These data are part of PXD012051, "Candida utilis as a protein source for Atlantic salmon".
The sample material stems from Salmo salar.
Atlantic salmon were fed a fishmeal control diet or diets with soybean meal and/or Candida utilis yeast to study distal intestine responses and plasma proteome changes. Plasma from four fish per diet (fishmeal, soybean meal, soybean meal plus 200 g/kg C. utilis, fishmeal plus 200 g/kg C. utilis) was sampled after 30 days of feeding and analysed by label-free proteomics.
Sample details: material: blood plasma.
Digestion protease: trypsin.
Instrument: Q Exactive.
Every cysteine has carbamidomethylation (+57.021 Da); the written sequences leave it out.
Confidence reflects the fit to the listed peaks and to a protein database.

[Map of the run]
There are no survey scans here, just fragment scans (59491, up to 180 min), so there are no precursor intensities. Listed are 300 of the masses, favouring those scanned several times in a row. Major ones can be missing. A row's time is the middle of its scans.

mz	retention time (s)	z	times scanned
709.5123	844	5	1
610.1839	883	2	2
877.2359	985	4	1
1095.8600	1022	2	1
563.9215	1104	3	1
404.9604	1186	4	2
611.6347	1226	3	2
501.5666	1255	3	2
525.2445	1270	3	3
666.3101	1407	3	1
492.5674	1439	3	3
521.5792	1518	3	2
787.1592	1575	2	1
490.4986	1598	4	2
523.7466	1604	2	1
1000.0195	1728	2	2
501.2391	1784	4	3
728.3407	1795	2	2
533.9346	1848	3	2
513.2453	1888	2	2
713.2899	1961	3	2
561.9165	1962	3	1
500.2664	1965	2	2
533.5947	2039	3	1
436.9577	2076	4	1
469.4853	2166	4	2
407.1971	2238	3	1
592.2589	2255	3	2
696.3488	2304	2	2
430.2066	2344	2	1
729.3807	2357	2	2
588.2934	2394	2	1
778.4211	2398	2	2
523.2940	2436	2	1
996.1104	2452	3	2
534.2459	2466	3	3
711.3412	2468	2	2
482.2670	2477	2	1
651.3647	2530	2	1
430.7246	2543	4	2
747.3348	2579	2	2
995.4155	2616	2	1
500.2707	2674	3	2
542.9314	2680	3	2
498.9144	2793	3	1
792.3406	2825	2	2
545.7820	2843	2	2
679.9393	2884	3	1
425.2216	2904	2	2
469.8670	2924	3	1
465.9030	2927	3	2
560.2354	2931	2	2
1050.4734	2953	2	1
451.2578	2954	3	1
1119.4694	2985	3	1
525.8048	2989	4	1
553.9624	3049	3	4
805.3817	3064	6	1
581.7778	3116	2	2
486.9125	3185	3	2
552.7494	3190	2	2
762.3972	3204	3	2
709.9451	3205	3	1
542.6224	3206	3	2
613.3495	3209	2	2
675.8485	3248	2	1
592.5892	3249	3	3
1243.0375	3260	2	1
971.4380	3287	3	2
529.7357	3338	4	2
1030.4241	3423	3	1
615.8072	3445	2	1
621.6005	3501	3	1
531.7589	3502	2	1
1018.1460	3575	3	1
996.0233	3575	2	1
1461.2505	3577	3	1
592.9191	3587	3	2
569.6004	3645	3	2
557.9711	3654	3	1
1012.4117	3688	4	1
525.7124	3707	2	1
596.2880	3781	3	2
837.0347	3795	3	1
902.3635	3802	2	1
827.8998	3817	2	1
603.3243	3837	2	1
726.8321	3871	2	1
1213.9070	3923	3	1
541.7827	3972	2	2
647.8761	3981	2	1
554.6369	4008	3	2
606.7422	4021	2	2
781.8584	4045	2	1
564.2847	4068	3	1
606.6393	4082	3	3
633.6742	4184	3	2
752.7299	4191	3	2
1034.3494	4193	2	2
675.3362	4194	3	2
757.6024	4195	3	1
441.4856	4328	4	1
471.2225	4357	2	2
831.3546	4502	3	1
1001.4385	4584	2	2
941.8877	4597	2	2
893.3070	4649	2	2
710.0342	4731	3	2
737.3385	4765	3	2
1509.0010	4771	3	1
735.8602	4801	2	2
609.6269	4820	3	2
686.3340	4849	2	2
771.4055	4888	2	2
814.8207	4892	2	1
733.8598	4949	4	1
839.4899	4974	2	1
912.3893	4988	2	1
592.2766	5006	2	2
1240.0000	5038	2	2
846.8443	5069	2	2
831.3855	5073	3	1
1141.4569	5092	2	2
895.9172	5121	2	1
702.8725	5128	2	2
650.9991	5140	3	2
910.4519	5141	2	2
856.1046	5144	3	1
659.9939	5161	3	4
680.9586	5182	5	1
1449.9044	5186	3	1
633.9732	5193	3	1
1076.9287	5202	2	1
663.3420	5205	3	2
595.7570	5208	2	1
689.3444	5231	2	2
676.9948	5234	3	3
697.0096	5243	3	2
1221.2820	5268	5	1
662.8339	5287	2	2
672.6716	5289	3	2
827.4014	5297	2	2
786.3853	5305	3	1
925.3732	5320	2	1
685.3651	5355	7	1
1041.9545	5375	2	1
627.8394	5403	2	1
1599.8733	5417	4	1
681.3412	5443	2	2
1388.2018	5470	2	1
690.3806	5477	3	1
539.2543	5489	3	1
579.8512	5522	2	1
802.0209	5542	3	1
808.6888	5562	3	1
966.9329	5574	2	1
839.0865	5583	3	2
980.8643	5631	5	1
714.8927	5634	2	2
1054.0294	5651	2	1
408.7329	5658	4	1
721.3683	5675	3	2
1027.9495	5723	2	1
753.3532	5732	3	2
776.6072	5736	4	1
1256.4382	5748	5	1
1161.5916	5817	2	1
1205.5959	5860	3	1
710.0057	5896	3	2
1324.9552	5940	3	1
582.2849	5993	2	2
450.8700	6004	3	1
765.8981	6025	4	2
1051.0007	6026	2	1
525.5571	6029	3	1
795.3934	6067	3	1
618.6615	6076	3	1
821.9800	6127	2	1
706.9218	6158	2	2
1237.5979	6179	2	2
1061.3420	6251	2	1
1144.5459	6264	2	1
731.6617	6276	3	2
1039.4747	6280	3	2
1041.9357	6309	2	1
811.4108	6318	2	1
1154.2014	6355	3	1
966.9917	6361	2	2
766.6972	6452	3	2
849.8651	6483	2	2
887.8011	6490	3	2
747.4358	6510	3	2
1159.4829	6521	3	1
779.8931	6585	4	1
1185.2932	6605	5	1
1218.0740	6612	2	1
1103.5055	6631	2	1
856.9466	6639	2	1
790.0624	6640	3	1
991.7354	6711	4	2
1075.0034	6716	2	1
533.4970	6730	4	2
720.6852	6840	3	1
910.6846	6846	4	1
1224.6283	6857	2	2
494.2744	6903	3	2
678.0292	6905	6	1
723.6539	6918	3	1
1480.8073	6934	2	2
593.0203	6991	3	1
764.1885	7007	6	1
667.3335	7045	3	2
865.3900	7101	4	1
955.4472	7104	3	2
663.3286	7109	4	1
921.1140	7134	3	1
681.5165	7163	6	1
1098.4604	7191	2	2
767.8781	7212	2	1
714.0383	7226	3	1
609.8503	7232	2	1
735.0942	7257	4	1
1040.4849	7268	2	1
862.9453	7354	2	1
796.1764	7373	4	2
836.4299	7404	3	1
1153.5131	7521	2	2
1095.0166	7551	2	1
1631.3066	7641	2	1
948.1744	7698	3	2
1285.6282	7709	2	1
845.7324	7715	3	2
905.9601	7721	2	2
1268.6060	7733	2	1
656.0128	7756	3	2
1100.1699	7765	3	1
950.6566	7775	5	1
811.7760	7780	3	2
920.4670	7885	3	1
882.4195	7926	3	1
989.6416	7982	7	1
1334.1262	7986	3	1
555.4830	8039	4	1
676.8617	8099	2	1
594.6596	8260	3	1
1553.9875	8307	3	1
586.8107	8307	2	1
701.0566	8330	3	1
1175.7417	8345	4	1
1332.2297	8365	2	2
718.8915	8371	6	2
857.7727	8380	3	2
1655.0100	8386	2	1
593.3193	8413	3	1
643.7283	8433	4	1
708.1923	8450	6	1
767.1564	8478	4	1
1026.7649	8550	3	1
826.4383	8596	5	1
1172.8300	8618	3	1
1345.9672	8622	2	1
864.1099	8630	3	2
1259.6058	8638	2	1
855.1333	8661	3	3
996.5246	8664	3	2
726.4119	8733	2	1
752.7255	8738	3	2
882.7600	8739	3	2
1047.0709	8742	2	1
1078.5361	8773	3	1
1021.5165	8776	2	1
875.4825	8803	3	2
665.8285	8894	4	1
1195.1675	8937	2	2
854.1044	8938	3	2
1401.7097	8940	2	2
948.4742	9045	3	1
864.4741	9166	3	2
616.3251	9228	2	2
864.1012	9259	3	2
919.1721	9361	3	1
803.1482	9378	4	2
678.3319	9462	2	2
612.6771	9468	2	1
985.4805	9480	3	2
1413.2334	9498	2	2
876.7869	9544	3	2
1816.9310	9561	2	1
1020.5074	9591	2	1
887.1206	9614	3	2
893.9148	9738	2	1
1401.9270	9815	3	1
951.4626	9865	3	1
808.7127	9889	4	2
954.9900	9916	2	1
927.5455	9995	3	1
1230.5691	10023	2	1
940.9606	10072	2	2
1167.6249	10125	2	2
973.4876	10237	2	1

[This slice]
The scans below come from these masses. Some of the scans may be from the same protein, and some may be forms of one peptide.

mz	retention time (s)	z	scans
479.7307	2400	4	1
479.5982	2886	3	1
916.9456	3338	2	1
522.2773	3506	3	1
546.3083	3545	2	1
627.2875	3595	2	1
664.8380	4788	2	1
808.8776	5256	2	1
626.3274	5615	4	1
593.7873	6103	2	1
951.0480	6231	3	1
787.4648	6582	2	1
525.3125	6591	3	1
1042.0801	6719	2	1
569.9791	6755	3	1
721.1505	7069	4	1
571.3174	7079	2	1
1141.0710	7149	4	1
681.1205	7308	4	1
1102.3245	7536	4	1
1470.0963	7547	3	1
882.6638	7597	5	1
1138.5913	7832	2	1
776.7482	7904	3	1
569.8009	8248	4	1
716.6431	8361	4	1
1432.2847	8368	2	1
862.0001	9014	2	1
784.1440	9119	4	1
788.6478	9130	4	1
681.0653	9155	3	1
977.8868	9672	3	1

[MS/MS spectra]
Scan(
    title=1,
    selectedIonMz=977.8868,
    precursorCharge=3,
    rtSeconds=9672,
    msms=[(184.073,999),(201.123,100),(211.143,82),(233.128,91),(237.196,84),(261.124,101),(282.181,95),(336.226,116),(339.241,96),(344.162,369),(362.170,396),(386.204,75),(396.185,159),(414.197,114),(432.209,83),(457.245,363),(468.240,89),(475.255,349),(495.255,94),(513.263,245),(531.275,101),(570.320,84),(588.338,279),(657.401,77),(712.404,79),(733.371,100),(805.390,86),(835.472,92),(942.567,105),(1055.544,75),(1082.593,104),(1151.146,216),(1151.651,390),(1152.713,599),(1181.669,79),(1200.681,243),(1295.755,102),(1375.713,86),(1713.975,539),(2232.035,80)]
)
What each peak is: y13 1375.713 | y16 +PLK 1713.975 | y21^2 1151.146 | y22^2 +V 1200.681 | b5 432.209 | b6 +V 531.275 | y2-NH3 201.123 | b5-H2O 414.197 | b6-H2O 513.263 | internal PYT 362.170 | internal KAGE 386.204 | internal PYTI 475.255 | internal PYTII 588.338 | y21^2 isotope 1151.651
ID: GSSSLVVPYTIIPLKAGEMLLEVLAMAK isolated at M+1 (possible, 60%) / other (possible, 40%)

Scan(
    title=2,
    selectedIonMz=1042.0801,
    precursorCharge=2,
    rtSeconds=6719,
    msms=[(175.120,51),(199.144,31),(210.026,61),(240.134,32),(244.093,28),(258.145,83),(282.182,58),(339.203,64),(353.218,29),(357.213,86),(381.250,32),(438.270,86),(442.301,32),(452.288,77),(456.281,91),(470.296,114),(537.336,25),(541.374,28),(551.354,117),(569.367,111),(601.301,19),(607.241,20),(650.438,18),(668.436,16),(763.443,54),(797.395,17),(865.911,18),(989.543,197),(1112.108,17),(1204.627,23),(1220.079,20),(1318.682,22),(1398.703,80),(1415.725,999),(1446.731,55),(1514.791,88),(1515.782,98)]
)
What each peak is: y1 +R 175.120 | y6 763.443 | y8 +PE 989.543 | y10 +SQ 1204.627 | y11 +N 1318.682 | y12 +P 1415.725 | y13 +V 1514.791 | b2 +VV 199.144 | b5 +LGS 456.281 | b6 +L 569.367 | b7 +V 668.436 | y12-NH3 1398.703 | b5-H2O 438.270 | b6-H2O 551.354 | a6 541.374 | internal LGS-H2O 240.134 | internal LGS 258.145 | internal VLGS 357.213 | y13 isotope 1515.782
ID: VVLGSLVPNSQPETFINIR (confident, 99%)

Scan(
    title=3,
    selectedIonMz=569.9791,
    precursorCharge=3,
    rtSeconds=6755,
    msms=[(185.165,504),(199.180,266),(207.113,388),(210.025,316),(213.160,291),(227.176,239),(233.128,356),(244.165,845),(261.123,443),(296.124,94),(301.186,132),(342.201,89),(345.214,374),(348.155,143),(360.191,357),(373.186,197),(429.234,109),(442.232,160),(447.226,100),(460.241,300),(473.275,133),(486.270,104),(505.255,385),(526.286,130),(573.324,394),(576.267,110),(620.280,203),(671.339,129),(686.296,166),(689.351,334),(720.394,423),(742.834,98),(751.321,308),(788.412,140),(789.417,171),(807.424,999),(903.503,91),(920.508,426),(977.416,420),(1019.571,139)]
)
What each peak is: y2 +PK 244.165 | y3 +T 345.214 | y4 +D 460.241 | y5 +I 573.324 | y6 +F 720.394 | y7 +S 807.424 | y8 +L 920.508 | y9 +V 1019.571 | b2 +IV 213.160 | b3 +E 342.201 | b4 +S 429.234 | b5 +P 526.286 | b6 +Y 689.351 | b7 +V 788.412 | y4-H2O 442.232 | y7-H2O 789.417 | b6-H2O 671.339 | a2 185.165 | internal PY-CO 233.128 | internal PY 261.123 | internal SPY 348.155 | internal PYV 360.191 | internal SPYV 447.226 | internal PYVL 473.275
ID: IVESPYVLSFIDTPK (confident, 99%)

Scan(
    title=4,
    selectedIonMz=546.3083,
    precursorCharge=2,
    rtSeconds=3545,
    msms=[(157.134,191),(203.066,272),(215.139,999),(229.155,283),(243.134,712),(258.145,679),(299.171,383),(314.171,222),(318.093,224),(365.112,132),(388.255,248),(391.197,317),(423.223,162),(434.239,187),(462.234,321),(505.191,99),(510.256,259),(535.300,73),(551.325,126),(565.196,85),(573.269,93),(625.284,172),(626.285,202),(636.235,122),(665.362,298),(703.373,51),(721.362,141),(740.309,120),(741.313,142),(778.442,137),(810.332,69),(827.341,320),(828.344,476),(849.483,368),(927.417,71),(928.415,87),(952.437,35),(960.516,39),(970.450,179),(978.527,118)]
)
What each peak is: y3 +IQK 388.255 | y4 +Y 551.325 | y5 +N 665.362 | y6 +I 778.442 | y7 +A 849.483 | y8 +E 978.527 | b2 +LE 243.134 | b3 +A 314.171 | y2-NH3 258.145 | y8-H2O 960.516 | a2 215.139 | internal AIN 299.171 | internal INY 391.197 | internal AINY 462.234
ID: LEAINYIQK (confident, 99%)

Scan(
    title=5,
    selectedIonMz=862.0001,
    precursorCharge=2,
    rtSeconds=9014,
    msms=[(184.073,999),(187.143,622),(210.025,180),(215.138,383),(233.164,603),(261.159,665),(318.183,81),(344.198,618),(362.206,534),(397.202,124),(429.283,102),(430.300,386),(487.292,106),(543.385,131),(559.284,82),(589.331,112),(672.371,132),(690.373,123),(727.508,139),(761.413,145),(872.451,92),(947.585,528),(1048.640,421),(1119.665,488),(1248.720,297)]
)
What each peak is: y4 430.300 | y5 +L 543.385 | y7 +AL 727.508 | y9 +GY 947.585 | y10 +T 1048.640 | y11 +A 1119.665 | y12 +E 1248.720 | b2 +LF 261.159 | b3 +T 362.206 | b3-H2O 344.198 | a2 233.164 | internal TL-CO 187.143 | internal TL 215.138
ID: LFTLEATGYALLALVK (probable, 90%)

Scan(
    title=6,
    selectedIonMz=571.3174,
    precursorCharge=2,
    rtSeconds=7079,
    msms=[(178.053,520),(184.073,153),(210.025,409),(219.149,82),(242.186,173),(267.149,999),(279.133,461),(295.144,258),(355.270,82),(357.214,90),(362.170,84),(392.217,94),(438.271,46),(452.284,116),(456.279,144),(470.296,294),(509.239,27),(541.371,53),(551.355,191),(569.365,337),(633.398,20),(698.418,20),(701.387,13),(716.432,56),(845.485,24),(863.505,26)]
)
What each peak is: y2 +PY 279.133 | y3 +L 392.217 | y5 +LK 633.398 | b2 +FF 295.144 | b4 +VD 509.239 | b7 +LKL 863.505 | b7-H2O 845.485 | a2 267.149 | internal LKL 355.270 | internal DLK 357.214 | internal FVD 362.170 | internal VDLK 456.279 | internal DLKL 470.296
ID: FFVDLKLPY (confident, 98%)

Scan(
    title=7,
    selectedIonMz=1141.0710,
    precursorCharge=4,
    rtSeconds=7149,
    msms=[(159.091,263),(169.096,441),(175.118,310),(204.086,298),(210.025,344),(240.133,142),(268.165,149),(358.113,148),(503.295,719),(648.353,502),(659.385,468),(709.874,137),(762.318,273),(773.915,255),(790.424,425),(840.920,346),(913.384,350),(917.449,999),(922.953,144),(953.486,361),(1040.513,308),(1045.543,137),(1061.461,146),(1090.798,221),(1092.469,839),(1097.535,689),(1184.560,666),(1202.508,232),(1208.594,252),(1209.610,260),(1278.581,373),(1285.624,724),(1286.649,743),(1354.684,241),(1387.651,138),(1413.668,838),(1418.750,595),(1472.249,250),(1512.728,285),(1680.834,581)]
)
What each peak is: y1 +R 175.118 | y5 648.353 | y8 +PGD 917.449 | y9 +K 1045.543 | y10 +Y 1208.594 | y12 +PL 1418.750 | y12^2 709.874 | y13^2 +K 773.915 | y23^2 1354.684 | b7 762.318 | b10 +VAE 1061.461 | b13 +QVV 1387.651 | b23^2 1278.581
ID: AEFGGYHVAEQVVMVSFHSGYIFIQTDKPLYKPGDTVLCR isolated at M+2 (probable, 85%) / AEFGGYHVAEQVVMVSFHSGYIFIQ[+0.9840]TDKPLYKPGDTVLCR isolated at M+1 (unlikely, 5%)
The 1 Da shift has two readings: isotope or deamidation.

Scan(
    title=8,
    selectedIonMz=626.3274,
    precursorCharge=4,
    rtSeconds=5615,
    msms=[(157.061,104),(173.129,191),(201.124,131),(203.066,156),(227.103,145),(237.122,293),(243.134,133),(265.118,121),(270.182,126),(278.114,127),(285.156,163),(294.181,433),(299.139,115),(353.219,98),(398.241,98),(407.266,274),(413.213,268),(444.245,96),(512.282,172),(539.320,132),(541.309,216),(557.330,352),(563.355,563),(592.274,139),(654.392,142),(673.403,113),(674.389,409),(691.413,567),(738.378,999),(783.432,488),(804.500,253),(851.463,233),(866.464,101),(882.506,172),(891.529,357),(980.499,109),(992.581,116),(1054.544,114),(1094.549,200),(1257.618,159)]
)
What each peak is: y3 +HEK 413.213 | y4 +V 512.282 | y6 +PE 738.378 | y7 +L 851.463 | y8 +E 980.499 | y9 +N 1094.549 | y10 +Y 1257.618 | b6 541.309 | b7 +L 654.392 | b8 +E 783.432 | b9 +V 882.506 | internal PEVHE 592.274
ID: GKGQGILEVVTYYNELPEVHEK (confident, 99%)
Probable co-eluting peptide: SDIKLPETTSIQGVIFK [z=3] - b2 203.066 | y2 294.181 | y3 407.266 | b4 444.245 | b5 557.330 | y5 563.355 | y6 691.413 | y7 804.500 | y8 891.529 | y9 992.581

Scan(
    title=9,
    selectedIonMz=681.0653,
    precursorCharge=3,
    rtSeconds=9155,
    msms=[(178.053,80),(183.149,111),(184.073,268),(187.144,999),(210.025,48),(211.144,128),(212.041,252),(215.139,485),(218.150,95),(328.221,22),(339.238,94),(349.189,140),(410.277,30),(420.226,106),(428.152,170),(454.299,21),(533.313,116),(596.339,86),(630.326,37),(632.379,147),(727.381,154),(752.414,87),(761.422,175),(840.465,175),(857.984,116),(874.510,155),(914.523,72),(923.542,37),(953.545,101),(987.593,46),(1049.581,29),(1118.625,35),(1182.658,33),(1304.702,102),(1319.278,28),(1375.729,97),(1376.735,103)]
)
What each peak is: y2 +AK 218.150 | y3 +M 349.189 | y4 +A 420.226 | y5 +L 533.313 | y6 +V 632.379 | y7 +E 761.422 | y8 +L 874.510 | y9 +L 987.593 | y10 +M 1118.625 | y12 +GE 1304.702 | y13 +A 1375.729 | y14^2 +K 752.414 | b2 +TI 215.139 | b3 +I 328.221 | b9 923.542 | a2 187.144 | internal IP-CO 183.149 | internal IP 211.144 | internal PLK 339.238 | internal PLKA 410.277 | internal PLKAGE 596.339 | y13 isotope 1376.735
ID: TIIPLKAGEMLLEVLAMAK (confident, 99%)

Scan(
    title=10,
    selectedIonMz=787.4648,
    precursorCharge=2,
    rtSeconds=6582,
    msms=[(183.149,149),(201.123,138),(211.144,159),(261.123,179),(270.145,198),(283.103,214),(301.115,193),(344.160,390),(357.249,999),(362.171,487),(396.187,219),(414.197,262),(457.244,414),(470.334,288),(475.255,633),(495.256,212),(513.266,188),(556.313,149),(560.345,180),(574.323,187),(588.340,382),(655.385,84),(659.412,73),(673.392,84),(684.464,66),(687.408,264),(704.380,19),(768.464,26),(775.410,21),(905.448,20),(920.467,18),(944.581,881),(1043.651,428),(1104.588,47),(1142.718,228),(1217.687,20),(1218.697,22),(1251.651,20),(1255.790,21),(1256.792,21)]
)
What each peak is: y3 +PLK 357.249 | y4 +I 470.334 | y6 +TI 684.464 | y8 +PY 944.581 | y9 +V 1043.651 | y10 +V 1142.718 | b11 1104.588 | b12 +I 1217.687 | b4-H2O 301.115 | b5-H2O 414.197 | b6-H2O 513.266 | internal IP-CO 183.149 | internal SL 201.123 | internal IP 211.144 | internal PY 261.123 | internal PYT-H2O 344.160 | internal PYT 362.171 | internal PYTI 475.255 | internal PYTII 588.340 | b12 isotope 1218.697
ID: GSSSLVVPYTIIPLK (confident, 99%)

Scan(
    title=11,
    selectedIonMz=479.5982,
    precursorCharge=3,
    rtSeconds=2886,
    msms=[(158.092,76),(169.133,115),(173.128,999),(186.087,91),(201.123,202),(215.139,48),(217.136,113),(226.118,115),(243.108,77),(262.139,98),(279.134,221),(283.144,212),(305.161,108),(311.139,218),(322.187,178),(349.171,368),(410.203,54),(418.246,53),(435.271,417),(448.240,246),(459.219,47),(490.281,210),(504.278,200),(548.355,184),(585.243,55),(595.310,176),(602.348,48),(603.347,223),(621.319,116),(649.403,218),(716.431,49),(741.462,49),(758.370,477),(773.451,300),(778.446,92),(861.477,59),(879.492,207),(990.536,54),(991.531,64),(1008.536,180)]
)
What each peak is: y2 +FR 322.187 | y3 +I 435.271 | y4 +I 548.355 | y5 +T 649.403 | y6 +E 778.446 | y7 +T 879.492 | y8 +E 1008.536 | y1-NH3 158.092 | y2-NH3 305.161 | y3-NH3 418.246 | y7-H2O 861.477 | internal SNKE 459.219
ID: VSNKETETIIFR (confident, 99%)
Probable co-eluting peptide: GQGLVSLER [z=2] - b2 186.087 | b3 243.108 | y4 504.278 | y5 603.347 | y6 716.431 | y7 773.451

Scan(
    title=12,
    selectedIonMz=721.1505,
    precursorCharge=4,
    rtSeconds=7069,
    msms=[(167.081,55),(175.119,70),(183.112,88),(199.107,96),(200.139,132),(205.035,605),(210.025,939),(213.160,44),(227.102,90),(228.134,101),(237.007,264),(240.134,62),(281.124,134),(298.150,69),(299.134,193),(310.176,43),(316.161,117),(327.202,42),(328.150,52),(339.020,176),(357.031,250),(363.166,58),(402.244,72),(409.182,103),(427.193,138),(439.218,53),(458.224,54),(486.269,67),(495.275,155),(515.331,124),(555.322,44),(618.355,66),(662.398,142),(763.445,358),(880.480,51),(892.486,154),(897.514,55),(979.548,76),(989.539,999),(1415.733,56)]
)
What each peak is: y1 +R 175.119 | y3 +NI 402.244 | y4 +I 515.331 | y5 +F 662.398 | y6 +T 763.445 | y7 +E 892.486 | y8 +P 989.539 | y8^2 495.275 | y12 1415.733 | b2 +QV 228.134 | b3 +V 327.202 | b8 897.514 | y8-H2O^2 486.269 | b3-NH3 310.176 | b4-NH3 439.218 | b8-NH3 880.480 | b9-NH3 979.548 | b12-H2O^2 618.355 | a2 200.139 | internal PE-CO 199.107 | internal VL 213.160 | internal PE 227.102 | internal PNS-H2O 281.124 | internal PNS 299.134 | internal PET 328.150 | internal PNSQ 427.193
ID: QVVEVDKVVLGSLVPNSQPETFINIR isolated at M+1 (probable, 85%) / other (unlikely, 15%)

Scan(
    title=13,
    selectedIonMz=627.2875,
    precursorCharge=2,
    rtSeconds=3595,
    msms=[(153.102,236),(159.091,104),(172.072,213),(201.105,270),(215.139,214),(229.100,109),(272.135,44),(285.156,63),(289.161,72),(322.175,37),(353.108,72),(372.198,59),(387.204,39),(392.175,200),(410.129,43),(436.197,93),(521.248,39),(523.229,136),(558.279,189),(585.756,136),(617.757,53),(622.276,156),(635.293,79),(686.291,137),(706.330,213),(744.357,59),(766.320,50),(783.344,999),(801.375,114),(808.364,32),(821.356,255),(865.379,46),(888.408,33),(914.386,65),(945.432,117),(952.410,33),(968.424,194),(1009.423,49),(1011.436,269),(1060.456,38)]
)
What each peak is: y3 +CTR 436.197 | y4 +S 523.229 | y5 +Y 686.291 | y6 +P 783.344 | y6^2 392.175 | y7 +M 914.386 | y8 +P 1011.436 | y6-NH3 766.320 | b3-H2O 322.175 | a2 215.139 | internal PM-CO 201.105 | internal PM 229.100
ID: EIPMPYSCTR (confident, 99%)
Probable co-eluting peptide: QDGSGWWM[+15.9949]NR [z=2] - y2 289.161 | y4 622.276 | y6 865.379 | y7 952.410 | y8 1009.423

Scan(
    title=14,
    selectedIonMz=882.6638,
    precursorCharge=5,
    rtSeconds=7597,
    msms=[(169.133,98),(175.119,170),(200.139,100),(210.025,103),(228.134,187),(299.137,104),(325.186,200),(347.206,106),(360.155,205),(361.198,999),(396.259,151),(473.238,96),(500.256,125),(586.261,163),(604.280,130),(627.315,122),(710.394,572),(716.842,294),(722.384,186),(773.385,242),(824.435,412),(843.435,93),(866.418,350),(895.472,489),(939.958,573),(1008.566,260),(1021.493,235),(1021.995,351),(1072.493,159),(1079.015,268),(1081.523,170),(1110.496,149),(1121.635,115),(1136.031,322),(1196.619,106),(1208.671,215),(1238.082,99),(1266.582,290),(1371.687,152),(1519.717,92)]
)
What each peak is: y1 +R 175.119 | y4 +TSH 500.256 | y6 +PI 710.394 | y7 +N 824.435 | y8 +A 895.472 | y10 +LL 1121.635 | y11 +S 1208.671 | y33^3 1196.619 | b6 722.384 | b9 +PFD 1081.523 | a2 299.137 | internal PVQ 325.186 | internal PFD 360.155 | internal KPGL 396.259 | internal LPFD 473.238 | internal PFDIM 604.280 | internal PGLPFD 627.315
ID: YYKPGLPFDIMIQVGFQDGSPAHNVPVQVSLLANPITSHR isolated at M+3 (likely, 65%) / YYKPGLPFDIMIQVGFQDGSPAHN[+0.9840]VPVQVSLLANPITSHR isolated at M+2 (unlikely, 15%) / other (unlikely, 20%)
The 1 Da shift has two readings: isotope or deamidation.

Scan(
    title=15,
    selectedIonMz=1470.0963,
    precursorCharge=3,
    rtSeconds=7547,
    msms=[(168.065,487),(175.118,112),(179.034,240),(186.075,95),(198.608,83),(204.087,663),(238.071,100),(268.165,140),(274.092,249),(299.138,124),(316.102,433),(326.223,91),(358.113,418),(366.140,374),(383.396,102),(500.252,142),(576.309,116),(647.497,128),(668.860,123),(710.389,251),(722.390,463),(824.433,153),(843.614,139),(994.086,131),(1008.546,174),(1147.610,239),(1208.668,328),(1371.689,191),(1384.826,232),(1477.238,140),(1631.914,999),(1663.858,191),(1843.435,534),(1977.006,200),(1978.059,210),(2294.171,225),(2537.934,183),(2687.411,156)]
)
What each peak is: y1 +R 175.118 | y4 +TSH 500.252 | y6 +PI 710.389 | y7 +N 824.433 | y9 +LA 1008.546 | y11 +SL 1208.668 | y15 1631.914 | y22^2 1147.610 | y26^2 1371.689 | y31^2 1663.858 | y34^2 +PFD 1843.435 | y37^2 +PGL 1977.006 | b6 722.390 | a2 299.138 | internal PGL 268.165
ID: YYKPGLPFDIMIQVGFQ[+0.9840]DGSPAHNVPVQVSLLANPITSHR isolated at M+1 (likely, 65%) / YYKPGLPFDIMIQVGFQDGSPAHN[+0.9840]VPVQVSLLANPITSHR isolated at M+1 (unlikely, 20%) / YYKPGLPFDIMIQ[+0.9840]VGFQDGSPAHNVPVQVSLLANPITSHR isolated at M+1 (unlikely, 5%)

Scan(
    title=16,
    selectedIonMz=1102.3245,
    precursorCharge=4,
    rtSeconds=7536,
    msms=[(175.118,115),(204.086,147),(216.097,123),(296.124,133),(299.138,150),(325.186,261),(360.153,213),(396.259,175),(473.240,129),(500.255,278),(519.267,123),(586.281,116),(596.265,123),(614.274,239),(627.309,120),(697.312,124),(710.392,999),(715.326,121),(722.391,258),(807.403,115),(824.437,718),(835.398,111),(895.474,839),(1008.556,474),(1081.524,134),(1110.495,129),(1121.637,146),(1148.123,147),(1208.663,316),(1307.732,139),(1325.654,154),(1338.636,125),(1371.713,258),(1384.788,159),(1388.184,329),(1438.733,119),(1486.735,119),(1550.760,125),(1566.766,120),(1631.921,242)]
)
What each peak is: y1 +R 175.118 | y4 +TSH 500.255 | y6 +PI 710.392 | y7 +N 824.437 | y8 +A 895.474 | y9 +L 1008.556 | y10 +L 1121.637 | y11 +S 1208.663 | y12 +V 1307.732 | y15 +PVQ 1631.921 | b6 722.391 | b9 +PFD 1081.524 | b11 +IM 1325.654 | b12 +I 1438.733 | b24^2 1338.636 | b25^2 +V 1388.184 | y7-NH3 807.403 | a2 299.138 | internal PVQ 325.186 | internal PFD 360.153 | internal KPGL 396.259 | internal LPFD 473.240 | internal PAHNV 519.267 | internal PGLPFD 627.309
ID: YYKPGLPFDIMIQVGFQDGSPAHNVPVQVSLLANPITSHR (probable, 90%)

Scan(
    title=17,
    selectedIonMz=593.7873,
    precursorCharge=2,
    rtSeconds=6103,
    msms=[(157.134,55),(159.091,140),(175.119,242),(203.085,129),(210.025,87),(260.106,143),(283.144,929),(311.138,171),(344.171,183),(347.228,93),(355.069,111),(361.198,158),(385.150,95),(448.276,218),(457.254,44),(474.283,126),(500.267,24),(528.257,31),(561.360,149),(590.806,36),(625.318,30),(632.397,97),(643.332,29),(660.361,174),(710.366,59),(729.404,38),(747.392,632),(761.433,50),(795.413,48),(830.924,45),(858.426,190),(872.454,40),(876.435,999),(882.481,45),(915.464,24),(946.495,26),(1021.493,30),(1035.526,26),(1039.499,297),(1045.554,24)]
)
What each peak is: y1 +R 175.119 | y2 +W 361.198 | y3 +L 474.283 | y4 +W 660.361 | y5 +S 747.392 | y6 +E 876.435 | y7 +Y 1039.499 | b2 +FY 311.138 | y2-NH3 344.171 | y3-NH3 457.254 | y4-NH3 643.332 | y6-H2O 858.426 | y7-H2O 1021.493 | a2 283.144 | imm W 159.091
ID: FYESWLWR (confident, 99%)

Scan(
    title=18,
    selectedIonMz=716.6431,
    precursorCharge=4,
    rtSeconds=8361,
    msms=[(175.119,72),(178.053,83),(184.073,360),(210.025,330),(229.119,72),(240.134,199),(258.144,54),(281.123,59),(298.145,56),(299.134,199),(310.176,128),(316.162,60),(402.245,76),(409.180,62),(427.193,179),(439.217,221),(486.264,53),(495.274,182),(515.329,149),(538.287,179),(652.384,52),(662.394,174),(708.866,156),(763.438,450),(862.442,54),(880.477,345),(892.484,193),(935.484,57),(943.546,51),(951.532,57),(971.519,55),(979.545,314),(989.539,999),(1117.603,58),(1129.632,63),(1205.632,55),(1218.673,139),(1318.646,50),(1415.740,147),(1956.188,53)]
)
Against scan 2, the neutral mass is about 780.40 Da heavier. Shared peaks include scan 2's y1, y6, y8 and y12. Shifted by that mass: that scan's b2 to 979.545 (b9 here).
What each peak is: y1 +R 175.119 | y3 +NI 402.245 | y4 +I 515.329 | y5 +F 662.394 | y6 +T 763.438 | y7 +E 892.484 | y8 +P 989.539 | y8^2 495.274 | y9 +Q 1117.603 | y12 +PNS 1415.740 | b3 +[-17.0265]-QVV 310.176 | b4 +E 439.217 | b5 +V 538.287 | b8 +DKV 880.477 | b9 +V 979.545 | y8-H2O 971.519 | y8-H2O^2 486.264 | b12-H2O 1218.673 | internal VE 229.119 | internal LGS-H2O 240.134 | internal LGS 258.144 | internal PNS-H2O 281.123 | internal PNS 299.134 | internal PNSQ 427.193
ID: [-17.0265]-QVVEVDKVVLGSLVPNSQPETFINIR (confident, 99%)

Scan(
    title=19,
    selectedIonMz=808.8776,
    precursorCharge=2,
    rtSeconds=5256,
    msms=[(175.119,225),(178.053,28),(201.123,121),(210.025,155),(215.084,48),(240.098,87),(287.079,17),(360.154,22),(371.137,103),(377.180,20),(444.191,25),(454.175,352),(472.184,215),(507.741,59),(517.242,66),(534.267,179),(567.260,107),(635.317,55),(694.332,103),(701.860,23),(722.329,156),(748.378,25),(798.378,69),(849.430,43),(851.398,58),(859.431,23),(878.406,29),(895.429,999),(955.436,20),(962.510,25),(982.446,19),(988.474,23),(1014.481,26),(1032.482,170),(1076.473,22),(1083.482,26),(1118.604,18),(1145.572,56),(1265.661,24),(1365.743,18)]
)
What each peak is: y1 +R 175.119 | y4 +PFD 534.267 | y5 +T 635.317 | y6 +Y 798.378 | y7 +P 895.429 | y8 +H 1032.482 | y9 +L 1145.572 | b2 +[-17.0265]-QQ 240.098 | b3 +M 371.137 | b4 +T 472.184 | b6 +LH 722.329 | b8 +PY 982.446 | b9 +T 1083.482 | y4-NH3 517.242 | y7-NH3 878.406 | y8-H2O 1014.481 | y8-H2O^2 507.741 | b4-H2O 454.175 | b5-H2O 567.260 | a4 444.191 | a6 694.332 | internal PFD 360.154
ID: [-17.0265]-QQMTLHPYTPFDR (confident, 99%)

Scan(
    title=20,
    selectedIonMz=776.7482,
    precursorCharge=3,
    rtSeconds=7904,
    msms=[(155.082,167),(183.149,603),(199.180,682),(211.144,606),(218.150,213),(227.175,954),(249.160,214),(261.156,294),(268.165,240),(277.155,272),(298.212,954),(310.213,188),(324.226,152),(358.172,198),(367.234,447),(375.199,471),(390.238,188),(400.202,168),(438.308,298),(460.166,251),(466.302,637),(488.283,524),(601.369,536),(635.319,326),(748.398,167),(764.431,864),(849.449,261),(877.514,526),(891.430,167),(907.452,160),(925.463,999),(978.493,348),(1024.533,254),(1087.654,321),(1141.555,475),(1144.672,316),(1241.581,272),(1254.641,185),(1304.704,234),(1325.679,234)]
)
What each peak is: y2 +NK 261.156 | y3 +N 375.199 | y4 +L 488.283 | y5 +L 601.369 | y6 +Y 764.431 | y7 +L 877.514 | y9 +PL 1087.654 | y10 +G 1144.672 | y11 +C 1304.704 | b2 +PL 211.144 | b3 +V 310.213 | b4 +G 367.234 | b5 +V 466.302 | b9 925.463 | b10 +V 1024.533 | b12 +CG 1241.581 | y3-NH3 358.172 | b9-H2O 907.452 | a2 183.149 | a5 438.308 | internal GP 155.082 | internal LL-CO 199.180 | internal LL 227.175 | internal LY-CO 249.160 | internal GPL 268.165 | internal LY 277.155 | internal PLL 324.226 | internal LLY 390.238 | internal SEQD 460.166
ID: PLVGVSEQDVCGPLLYLLNNK (confident, 99%)

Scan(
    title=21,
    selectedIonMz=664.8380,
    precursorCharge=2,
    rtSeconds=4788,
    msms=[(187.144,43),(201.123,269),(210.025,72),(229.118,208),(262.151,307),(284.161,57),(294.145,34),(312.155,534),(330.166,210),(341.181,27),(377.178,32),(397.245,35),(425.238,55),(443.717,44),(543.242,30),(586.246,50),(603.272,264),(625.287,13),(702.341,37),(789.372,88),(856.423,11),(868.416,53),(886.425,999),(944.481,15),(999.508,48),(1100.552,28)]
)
What each peak is: y2 +SR 262.151 | y3 +D 377.178 | y5 +PE 603.272 | y6 +V 702.341 | y7 +S 789.372 | y8 +P 886.425 | y8^2 443.717 | y9 +L 999.508 | y10 +T 1100.552 | b2 +DL 229.118 | b3 +T 330.166 | y5-NH3 586.246 | y8-H2O 868.416 | b3-H2O 312.155 | b4-H2O 425.238 | a2 201.123 | internal PSV 284.161 | internal LPSV 397.245
ID: DLTLPSVPEDSR (confident, 99%)

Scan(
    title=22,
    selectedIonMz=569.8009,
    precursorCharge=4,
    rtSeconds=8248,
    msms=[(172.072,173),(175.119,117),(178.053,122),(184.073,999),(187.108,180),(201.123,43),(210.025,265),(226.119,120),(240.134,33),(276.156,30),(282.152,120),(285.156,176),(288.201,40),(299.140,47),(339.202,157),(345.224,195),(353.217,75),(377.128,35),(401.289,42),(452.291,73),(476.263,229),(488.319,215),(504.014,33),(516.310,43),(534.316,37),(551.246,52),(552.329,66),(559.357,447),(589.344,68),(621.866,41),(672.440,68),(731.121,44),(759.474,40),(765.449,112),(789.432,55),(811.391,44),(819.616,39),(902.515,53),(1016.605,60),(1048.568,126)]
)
What each peak is: y1 +R 175.119 | y2 +I 288.201 | y3 +L 401.289 | y4 +S 488.319 | y5 +A 559.357 | y6 +L 672.440 | y7 +S 759.474 | y10 +SSD 1048.568 | b2 +GN 172.072 | b3 +L 285.156 | internal SSDS 377.128
ID: GNLLADTIDNSISSDSLASLIR isolated at M+1 (probable, 90%)

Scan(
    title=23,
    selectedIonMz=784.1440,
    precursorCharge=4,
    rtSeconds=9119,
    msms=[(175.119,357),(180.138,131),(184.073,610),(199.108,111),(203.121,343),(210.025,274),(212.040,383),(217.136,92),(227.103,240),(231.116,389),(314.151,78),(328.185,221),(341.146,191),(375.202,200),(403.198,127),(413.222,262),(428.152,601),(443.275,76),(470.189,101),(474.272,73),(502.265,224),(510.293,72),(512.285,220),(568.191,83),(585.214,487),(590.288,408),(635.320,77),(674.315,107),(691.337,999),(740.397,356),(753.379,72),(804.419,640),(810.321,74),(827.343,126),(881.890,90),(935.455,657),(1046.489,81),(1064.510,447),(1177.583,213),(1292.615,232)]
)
What each peak is: y1 +R 175.119 | y5 590.288 | y6 +T 691.337 | y7 +L 804.419 | y8 +M 935.455 | y9 +E 1064.510 | y10 +L 1177.583 | y11 +D 1292.615 | b2 +MV 231.116 | y6-NH3 674.315 | y9-H2O 1046.489 | b7-H2O 740.397 | a2 203.121 | internal PT 199.108 | internal PE 227.103 | internal VLD 328.185 | internal PEN 341.146 | internal PTGF 403.198 | internal PENE 470.189 | internal PTGFV 502.265 | internal PENED 585.214
ID: MVVLDISLPTGFVPENEDLEMLTNSVDR (probable, 90%)

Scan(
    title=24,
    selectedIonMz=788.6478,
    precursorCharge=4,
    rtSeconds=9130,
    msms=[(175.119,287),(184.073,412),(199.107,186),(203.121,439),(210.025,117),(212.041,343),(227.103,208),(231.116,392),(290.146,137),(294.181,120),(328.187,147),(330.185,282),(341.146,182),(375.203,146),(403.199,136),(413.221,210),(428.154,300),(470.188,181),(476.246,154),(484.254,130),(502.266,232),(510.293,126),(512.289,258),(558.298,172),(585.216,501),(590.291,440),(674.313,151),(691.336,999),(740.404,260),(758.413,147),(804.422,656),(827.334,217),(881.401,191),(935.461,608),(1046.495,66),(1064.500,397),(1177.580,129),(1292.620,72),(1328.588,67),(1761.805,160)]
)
What each peak is: y1 +R 175.119 | y2 +D 290.146 | y4 +SV 476.246 | y5 +N 590.291 | y6 +T 691.336 | y7 +L 804.422 | y8 +M 935.461 | y9 +E 1064.500 | y10 +L 1177.580 | y11 +D 1292.620 | y15 1761.805 | y15^2 881.401 | b2 +MV 231.116 | b3 +V 330.185 | b5 +LD 558.298 | b7 +IS 758.413 | y6-NH3 674.313 | y9-H2O 1046.495 | b7-H2O 740.404 | a2 203.121 | internal PE-CO 199.107 | internal PE 227.103 | internal VLD 328.187 | internal PEN 341.146 | internal PENE 470.188 | internal PENED 585.216
ID: MVVLDISLP[+15.9949]TGFVPENEDLEMLTNSVDR isolated at M+2 (probable, 90%)

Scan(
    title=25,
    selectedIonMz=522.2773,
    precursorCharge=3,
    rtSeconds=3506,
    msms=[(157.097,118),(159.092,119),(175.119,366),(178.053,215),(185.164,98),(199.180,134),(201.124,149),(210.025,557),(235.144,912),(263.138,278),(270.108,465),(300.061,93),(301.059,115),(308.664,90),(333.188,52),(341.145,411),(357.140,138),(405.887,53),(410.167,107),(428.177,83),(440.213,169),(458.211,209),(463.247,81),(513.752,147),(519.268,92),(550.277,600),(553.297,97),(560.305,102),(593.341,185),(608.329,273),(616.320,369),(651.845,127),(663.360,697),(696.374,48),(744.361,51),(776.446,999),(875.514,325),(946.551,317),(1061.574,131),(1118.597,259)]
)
What each peak is: y1 +R 175.119 | y3 +CK 463.247 | y4 +S 550.277 | y5 +L 663.360 | y6 +L 776.446 | y7 +V 875.514 | y8 +A 946.551 | y9 +D 1061.574 | y10 +G 1118.597 | y11^2 +P 608.329 | y11^3 405.887 | y12^2 +S 651.845 | b2 +VY 263.138 | a2 235.144 | internal LS 201.124 | internal PGD 270.108 | internal PGDA 341.145 | internal SPGD 357.140 | internal PGDAV 440.213 | internal PGDAVL 553.297
ID: VYSPGDAVLLSCKR (confident, 99%)

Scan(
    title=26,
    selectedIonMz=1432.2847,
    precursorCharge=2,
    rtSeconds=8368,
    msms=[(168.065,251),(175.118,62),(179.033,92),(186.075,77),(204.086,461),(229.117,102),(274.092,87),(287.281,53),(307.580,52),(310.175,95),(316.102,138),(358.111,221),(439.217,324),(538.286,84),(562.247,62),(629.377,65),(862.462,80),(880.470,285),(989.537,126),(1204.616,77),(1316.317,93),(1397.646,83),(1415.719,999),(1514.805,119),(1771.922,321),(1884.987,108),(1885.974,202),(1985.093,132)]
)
Same neutral mass as scan 18, in a different charge state and at about the same time. Recurring here: that scan's b3, b4, b5, b8, y1, y8 and y12.
What each peak is: y1 +R 175.118 | y8 989.537 | y10 +SQ 1204.616 | y12 +PN 1415.719 | y13 +V 1514.805 | y16 +GSL 1771.922 | y17 +L 1884.987 | b3 +[-17.0265]-QVV 310.175 | b4 +E 439.217 | b5 +V 538.286 | b8 +DKV 880.470 | b8-H2O 862.462 | internal VE 229.117
ID: [-17.0265]-QVVEVDKVVLGSLVPNSQPETFINIR (probable, 90%)

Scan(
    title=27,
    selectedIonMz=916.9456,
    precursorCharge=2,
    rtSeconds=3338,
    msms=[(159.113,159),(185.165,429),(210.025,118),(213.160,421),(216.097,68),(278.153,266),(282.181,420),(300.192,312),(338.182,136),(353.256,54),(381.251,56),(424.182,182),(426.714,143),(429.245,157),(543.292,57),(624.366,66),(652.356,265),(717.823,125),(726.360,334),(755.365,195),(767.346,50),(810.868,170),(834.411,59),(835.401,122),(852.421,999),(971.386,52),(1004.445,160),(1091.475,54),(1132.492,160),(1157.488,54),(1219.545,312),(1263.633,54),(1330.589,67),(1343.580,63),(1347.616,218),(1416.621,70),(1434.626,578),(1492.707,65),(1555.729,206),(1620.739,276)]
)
What each peak is: y2 +MK 278.153 | y5 +RYE 726.360 | y7 +YD 1004.445 | y8 +Q 1132.492 | y9 +S 1219.545 | y10 +Q 1347.616 | y11 +S 1434.626 | y11^2 717.823 | y12^2 +V 767.346 | y13 +S 1620.739 | y13^2 810.868 | b2 +VL 213.160 | b3 +S 300.192 | b11 1263.633 | b13 +YE 1555.729 | y10-NH3 1330.589 | y11-H2O 1416.621 | b3-H2O 282.181 | b4-H2O 381.251 | a2 185.165 | internal SQ 216.097
ID: VLSVSQSQYDRYEMK (confident, 99%)

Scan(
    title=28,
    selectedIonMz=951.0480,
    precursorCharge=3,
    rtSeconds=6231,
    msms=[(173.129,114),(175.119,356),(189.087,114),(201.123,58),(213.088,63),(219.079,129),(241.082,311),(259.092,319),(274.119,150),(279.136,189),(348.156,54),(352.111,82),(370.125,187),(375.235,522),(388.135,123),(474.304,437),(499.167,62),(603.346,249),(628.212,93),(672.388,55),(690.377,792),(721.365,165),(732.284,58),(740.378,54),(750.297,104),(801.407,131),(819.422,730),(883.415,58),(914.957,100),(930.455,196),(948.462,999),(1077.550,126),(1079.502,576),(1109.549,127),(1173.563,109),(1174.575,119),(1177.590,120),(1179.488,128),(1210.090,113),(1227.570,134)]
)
What each peak is: y1 +R 175.119 | y3 +TV 375.235 | y4 +V 474.304 | y5 +E 603.346 | y6 +S 690.377 | y7 +E 819.422 | y8 +E 948.462 | y9 +M 1079.502 | b7 750.297 | y7-H2O 801.407 | y8-H2O 930.455 | b3-H2O 274.119 | b7-H2O 732.284 | internal VT-CO 173.129 | internal VT 201.123 | internal EE-H2O 241.082 | internal EE 259.092 | internal FAE 348.156 | internal EEE-H2O 370.125 | internal EEE 388.135
ID: GSFAEEEEEEEEDDFMEESEVTVR (probable, 90%)

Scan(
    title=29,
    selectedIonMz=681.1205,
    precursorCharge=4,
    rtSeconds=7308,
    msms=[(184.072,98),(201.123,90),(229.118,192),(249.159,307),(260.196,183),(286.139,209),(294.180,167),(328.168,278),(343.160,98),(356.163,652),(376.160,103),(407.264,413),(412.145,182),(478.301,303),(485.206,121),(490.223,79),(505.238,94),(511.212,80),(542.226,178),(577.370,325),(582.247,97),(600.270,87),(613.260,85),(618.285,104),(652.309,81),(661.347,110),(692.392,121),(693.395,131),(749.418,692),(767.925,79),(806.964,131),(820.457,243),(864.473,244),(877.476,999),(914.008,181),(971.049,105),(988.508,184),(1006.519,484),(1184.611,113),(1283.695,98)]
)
What each peak is: y2 +FK 294.180 | y3 +L 407.264 | y12^2 693.395 | y14^2 +NL 806.964 | y15^2 +D 864.473 | y16^2 +V 914.008 | b4 505.238 | b5 +F 652.309 | a2 249.159 | internal DNL 343.160 | internal NNF 376.160
ID: YINNFQIVDNLSDRGSLIIHLFK isolated at M+2 (probable, 90%)

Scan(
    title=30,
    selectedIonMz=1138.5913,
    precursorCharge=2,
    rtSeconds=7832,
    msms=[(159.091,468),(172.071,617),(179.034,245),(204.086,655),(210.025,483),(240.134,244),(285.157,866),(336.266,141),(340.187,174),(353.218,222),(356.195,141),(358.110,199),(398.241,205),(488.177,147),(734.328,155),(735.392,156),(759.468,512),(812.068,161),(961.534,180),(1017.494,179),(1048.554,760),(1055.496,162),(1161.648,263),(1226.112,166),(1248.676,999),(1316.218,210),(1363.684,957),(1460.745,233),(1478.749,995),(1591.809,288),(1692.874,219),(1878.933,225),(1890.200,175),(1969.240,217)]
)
What each peak is: y7 759.468 | y9 +SD 961.534 | y10 +S 1048.554 | y11 +I 1161.648 | y12 +S 1248.676 | y13 +N[+0.9840] 1363.684 | y14 +D 1478.749 | y15 +I 1591.809 | y16 +T 1692.874 | y18 +AD 1878.933 | b2 +GN 172.071 | b3 +L 285.157 | b4 +L 398.241 | y14-H2O 1460.745
ID: GNLLADTIDN[+0.9840]SISSDSLASLIR (confident, 98%)

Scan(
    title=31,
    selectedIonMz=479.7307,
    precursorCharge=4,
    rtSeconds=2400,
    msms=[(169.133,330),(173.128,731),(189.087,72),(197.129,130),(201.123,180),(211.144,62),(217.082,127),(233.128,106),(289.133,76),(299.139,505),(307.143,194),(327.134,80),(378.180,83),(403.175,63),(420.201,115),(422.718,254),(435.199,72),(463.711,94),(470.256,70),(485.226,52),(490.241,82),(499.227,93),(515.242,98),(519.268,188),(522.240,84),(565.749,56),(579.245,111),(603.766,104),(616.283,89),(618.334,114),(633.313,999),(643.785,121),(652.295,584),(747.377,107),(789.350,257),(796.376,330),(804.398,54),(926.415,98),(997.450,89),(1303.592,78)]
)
What each peak is: y2 +CK 307.143 | y3 +A 378.180 | y4 +H 515.242 | y9^2 522.240 | y10^2 +Y 603.766 | y11 +P 1303.592 | y11^2 652.295 | y11^3 435.199 | b2 +SL 201.123 | y2-H2O 289.133 | y11-NH3^2 643.785 | b15-H2O^2 796.376 | a2 173.128
ID: SLTDPVPYGAREDHACK (probable, 90%)

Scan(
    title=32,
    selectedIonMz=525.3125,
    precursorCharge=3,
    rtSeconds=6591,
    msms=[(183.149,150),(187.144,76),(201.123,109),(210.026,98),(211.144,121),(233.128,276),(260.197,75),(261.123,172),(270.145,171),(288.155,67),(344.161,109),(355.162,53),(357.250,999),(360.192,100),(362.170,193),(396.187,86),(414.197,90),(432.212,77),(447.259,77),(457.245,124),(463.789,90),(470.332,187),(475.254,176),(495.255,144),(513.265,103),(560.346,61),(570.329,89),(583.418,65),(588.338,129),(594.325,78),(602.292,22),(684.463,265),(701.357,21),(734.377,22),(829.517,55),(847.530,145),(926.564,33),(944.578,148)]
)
Same neutral mass as scan 10, at another charge and at about the same time. Shared peaks include scan 10's y3, y4, y6 and y8.
What each peak is: y2 +LK 260.197 | y3 +P 357.250 | y4 +I 470.332 | y5 +I 583.418 | y6 +T 684.463 | y7 +Y 847.530 | y8 +P 944.578 | b5 432.212 | y7-H2O 829.517 | y8-H2O 926.564 | y8-H2O^2 463.789 | b5-H2O 414.197 | b6-H2O 513.265 | internal IP-CO 183.149 | internal SL 201.123 | internal IP 211.144 | internal PY-CO 233.128 | internal PY 261.123 | internal SSL-H2O 270.145 | internal SSL 288.155 | internal PYT-H2O 344.161 | internal VPY 360.192 | internal PYT 362.170 | internal PYTI 475.254 | internal PYTII 588.338
ID: GSSSLVVPYTIIPLK (confident, 99%)

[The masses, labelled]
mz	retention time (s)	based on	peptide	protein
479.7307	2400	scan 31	SLTDPVPYGAREDHACK	Venom factor isoform X1 (A0ABM3DZ83)
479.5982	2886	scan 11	VSNKETETIIFR	Venom factor isoform X1 (A0ABM3DZ83)
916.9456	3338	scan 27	VLSVSQSQYDRYEMK	Venom factor isoform X1 (A0ABM3DZ83)
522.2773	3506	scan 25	VYSPGDAVLLSCKR	Beta-2-glycoprotein 1 (A0A1S3L8Q0)
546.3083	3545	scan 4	LEAINYIQK	Venom factor isoform X1 (A0ABM3DZ83)
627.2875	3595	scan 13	EIPMPYSCTR	Venom factor isoform X1 (A0ABM3DZ83)
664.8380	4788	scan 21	DLTLPSVPEDSR	Venom factor isoform X1 (A0ABM3DZ83)
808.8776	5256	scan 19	[-17.0265]-QQMTLHPYTPFDR	Venom factor isoform X1 (A0ABM3DZ83)
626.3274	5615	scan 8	GKGQGILEVVTYYNELPEVHEK	Venom factor isoform X1 (A0ABM3DZ83)
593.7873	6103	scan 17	FYESWLWR	Venom factor isoform X1 (A0ABM3DZ83)
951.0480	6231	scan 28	GSFAEEEEEEEEDDFMEESEVTVR	Venom factor isoform X1 (A0ABM3DZ83)
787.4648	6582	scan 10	GSSSLVVPYTIIPLK	Venom factor isoform X1 (A0ABM3DZ83)
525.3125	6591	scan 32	GSSSLVVPYTIIPLK	Venom factor isoform X1 (A0ABM3DZ83)
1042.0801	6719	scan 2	VVLGSLVPNSQPETFINIR	Venom factor isoform X1 (A0ABM3DZ83)
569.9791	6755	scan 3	IVESPYVLSFIDTPK	Venom factor isoform X1 (A0ABM3DZ83)
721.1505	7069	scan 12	QVVEVDKVVLGSLVPNSQPETFINIR isolated at M+1	Venom factor isoform X1 (A0ABM3DZ83)
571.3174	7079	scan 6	FFVDLKLPY	Venom factor isoform X1 (A0ABM3DZ83)
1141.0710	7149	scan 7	AEFGGYHVAEQVVMVSFHSGYIFIQTDKPLYKPGDTVLCR isolated at M+2	Venom factor isoform X1 (A0ABM3DZ83)
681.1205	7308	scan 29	YINNFQIVDNLSDRGSLIIHLFK isolated at M+2	Venom factor isoform X1 (A0ABM3DZ83)
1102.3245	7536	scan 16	YYKPGLPFDIMIQVGFQDGSPAHNVPVQVSLLANPITSHR	Venom factor isoform X1 (A0ABM3DZ83)
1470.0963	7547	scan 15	YYKPGLPFDIMIQVGFQ[+0.9840]DGSPAHNVPVQVSLLANPITSHR isolated at M+1 (uncertain)	Venom factor isoform X1 (A0ABM3DZ83)
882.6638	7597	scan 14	YYKPGLPFDIMIQVGFQDGSPAHNVPVQVSLLANPITSHR isolated at M+3 (uncertain)	Venom factor isoform X1 (A0ABM3DZ83)
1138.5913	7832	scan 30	GNLLADTIDN[+0.9840]SISSDSLASLIR	Venom factor isoform X1 (A0ABM3DZ83)
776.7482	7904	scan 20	PLVGVSEQDVCGPLLYLLNNK	Venom factor isoform X1 (A0ABM3DZ83)
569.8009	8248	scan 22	GNLLADTIDNSISSDSLASLIR isolated at M+1	Venom factor isoform X1 (A0ABM3DZ83)
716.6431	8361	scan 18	[-17.0265]-QVVEVDKVVLGSLVPNSQPETFINIR	Venom factor isoform X1 (A0ABM3DZ83)
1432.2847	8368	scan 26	[-17.0265]-QVVEVDKVVLGSLVPNSQPETFINIR	Venom factor isoform X1 (A0ABM3DZ83)
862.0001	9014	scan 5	LFTLEATGYALLALVK	Venom factor isoform X1 (A0ABM3DZ83)
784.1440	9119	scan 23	MVVLDISLPTGFVPENEDLEMLTNSVDR	Venom factor isoform X1 (A0ABM3DZ83)
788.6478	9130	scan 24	MVVLDISLP[+15.9949]TGFVPENEDLEMLTNSVDR isolated at M+2	Venom factor isoform X1 (A0ABM3DZ83)
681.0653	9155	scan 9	TIIPLKAGEMLLEVLAMAK	Venom factor isoform X1 (A0ABM3DZ83)
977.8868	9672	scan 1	GSSSLVVPYTIIPLKAGEMLLEVLAMAK isolated at M+1 (uncertain)	Venom factor isoform X1 (A0ABM3DZ83), if the peptide is right

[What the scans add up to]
- Scans 2, 3, 4, 5, 6, 7, 8, 9, 10, 11, 12, 13, 14, 15, 16, 17, 18, 19, 20, 21, 22, 23, 24, 26, 27, 28, 29, 30, 31 and 32: 23 peptides of Venom factor isoform X1 (LOC106592053, A0ABM3DZ83). These scans cover residues 154-193, 387-441, 476-488, 737-746, 842-865, 868-887, 933-941, 992-1019, 1060-1107, 1145-1153, 1193-1213, 1334-1349, 1442-1463, 1506-1568, 1629-1645 and 1655-1669 of its 1774 residues. Scan 1 may belong here too.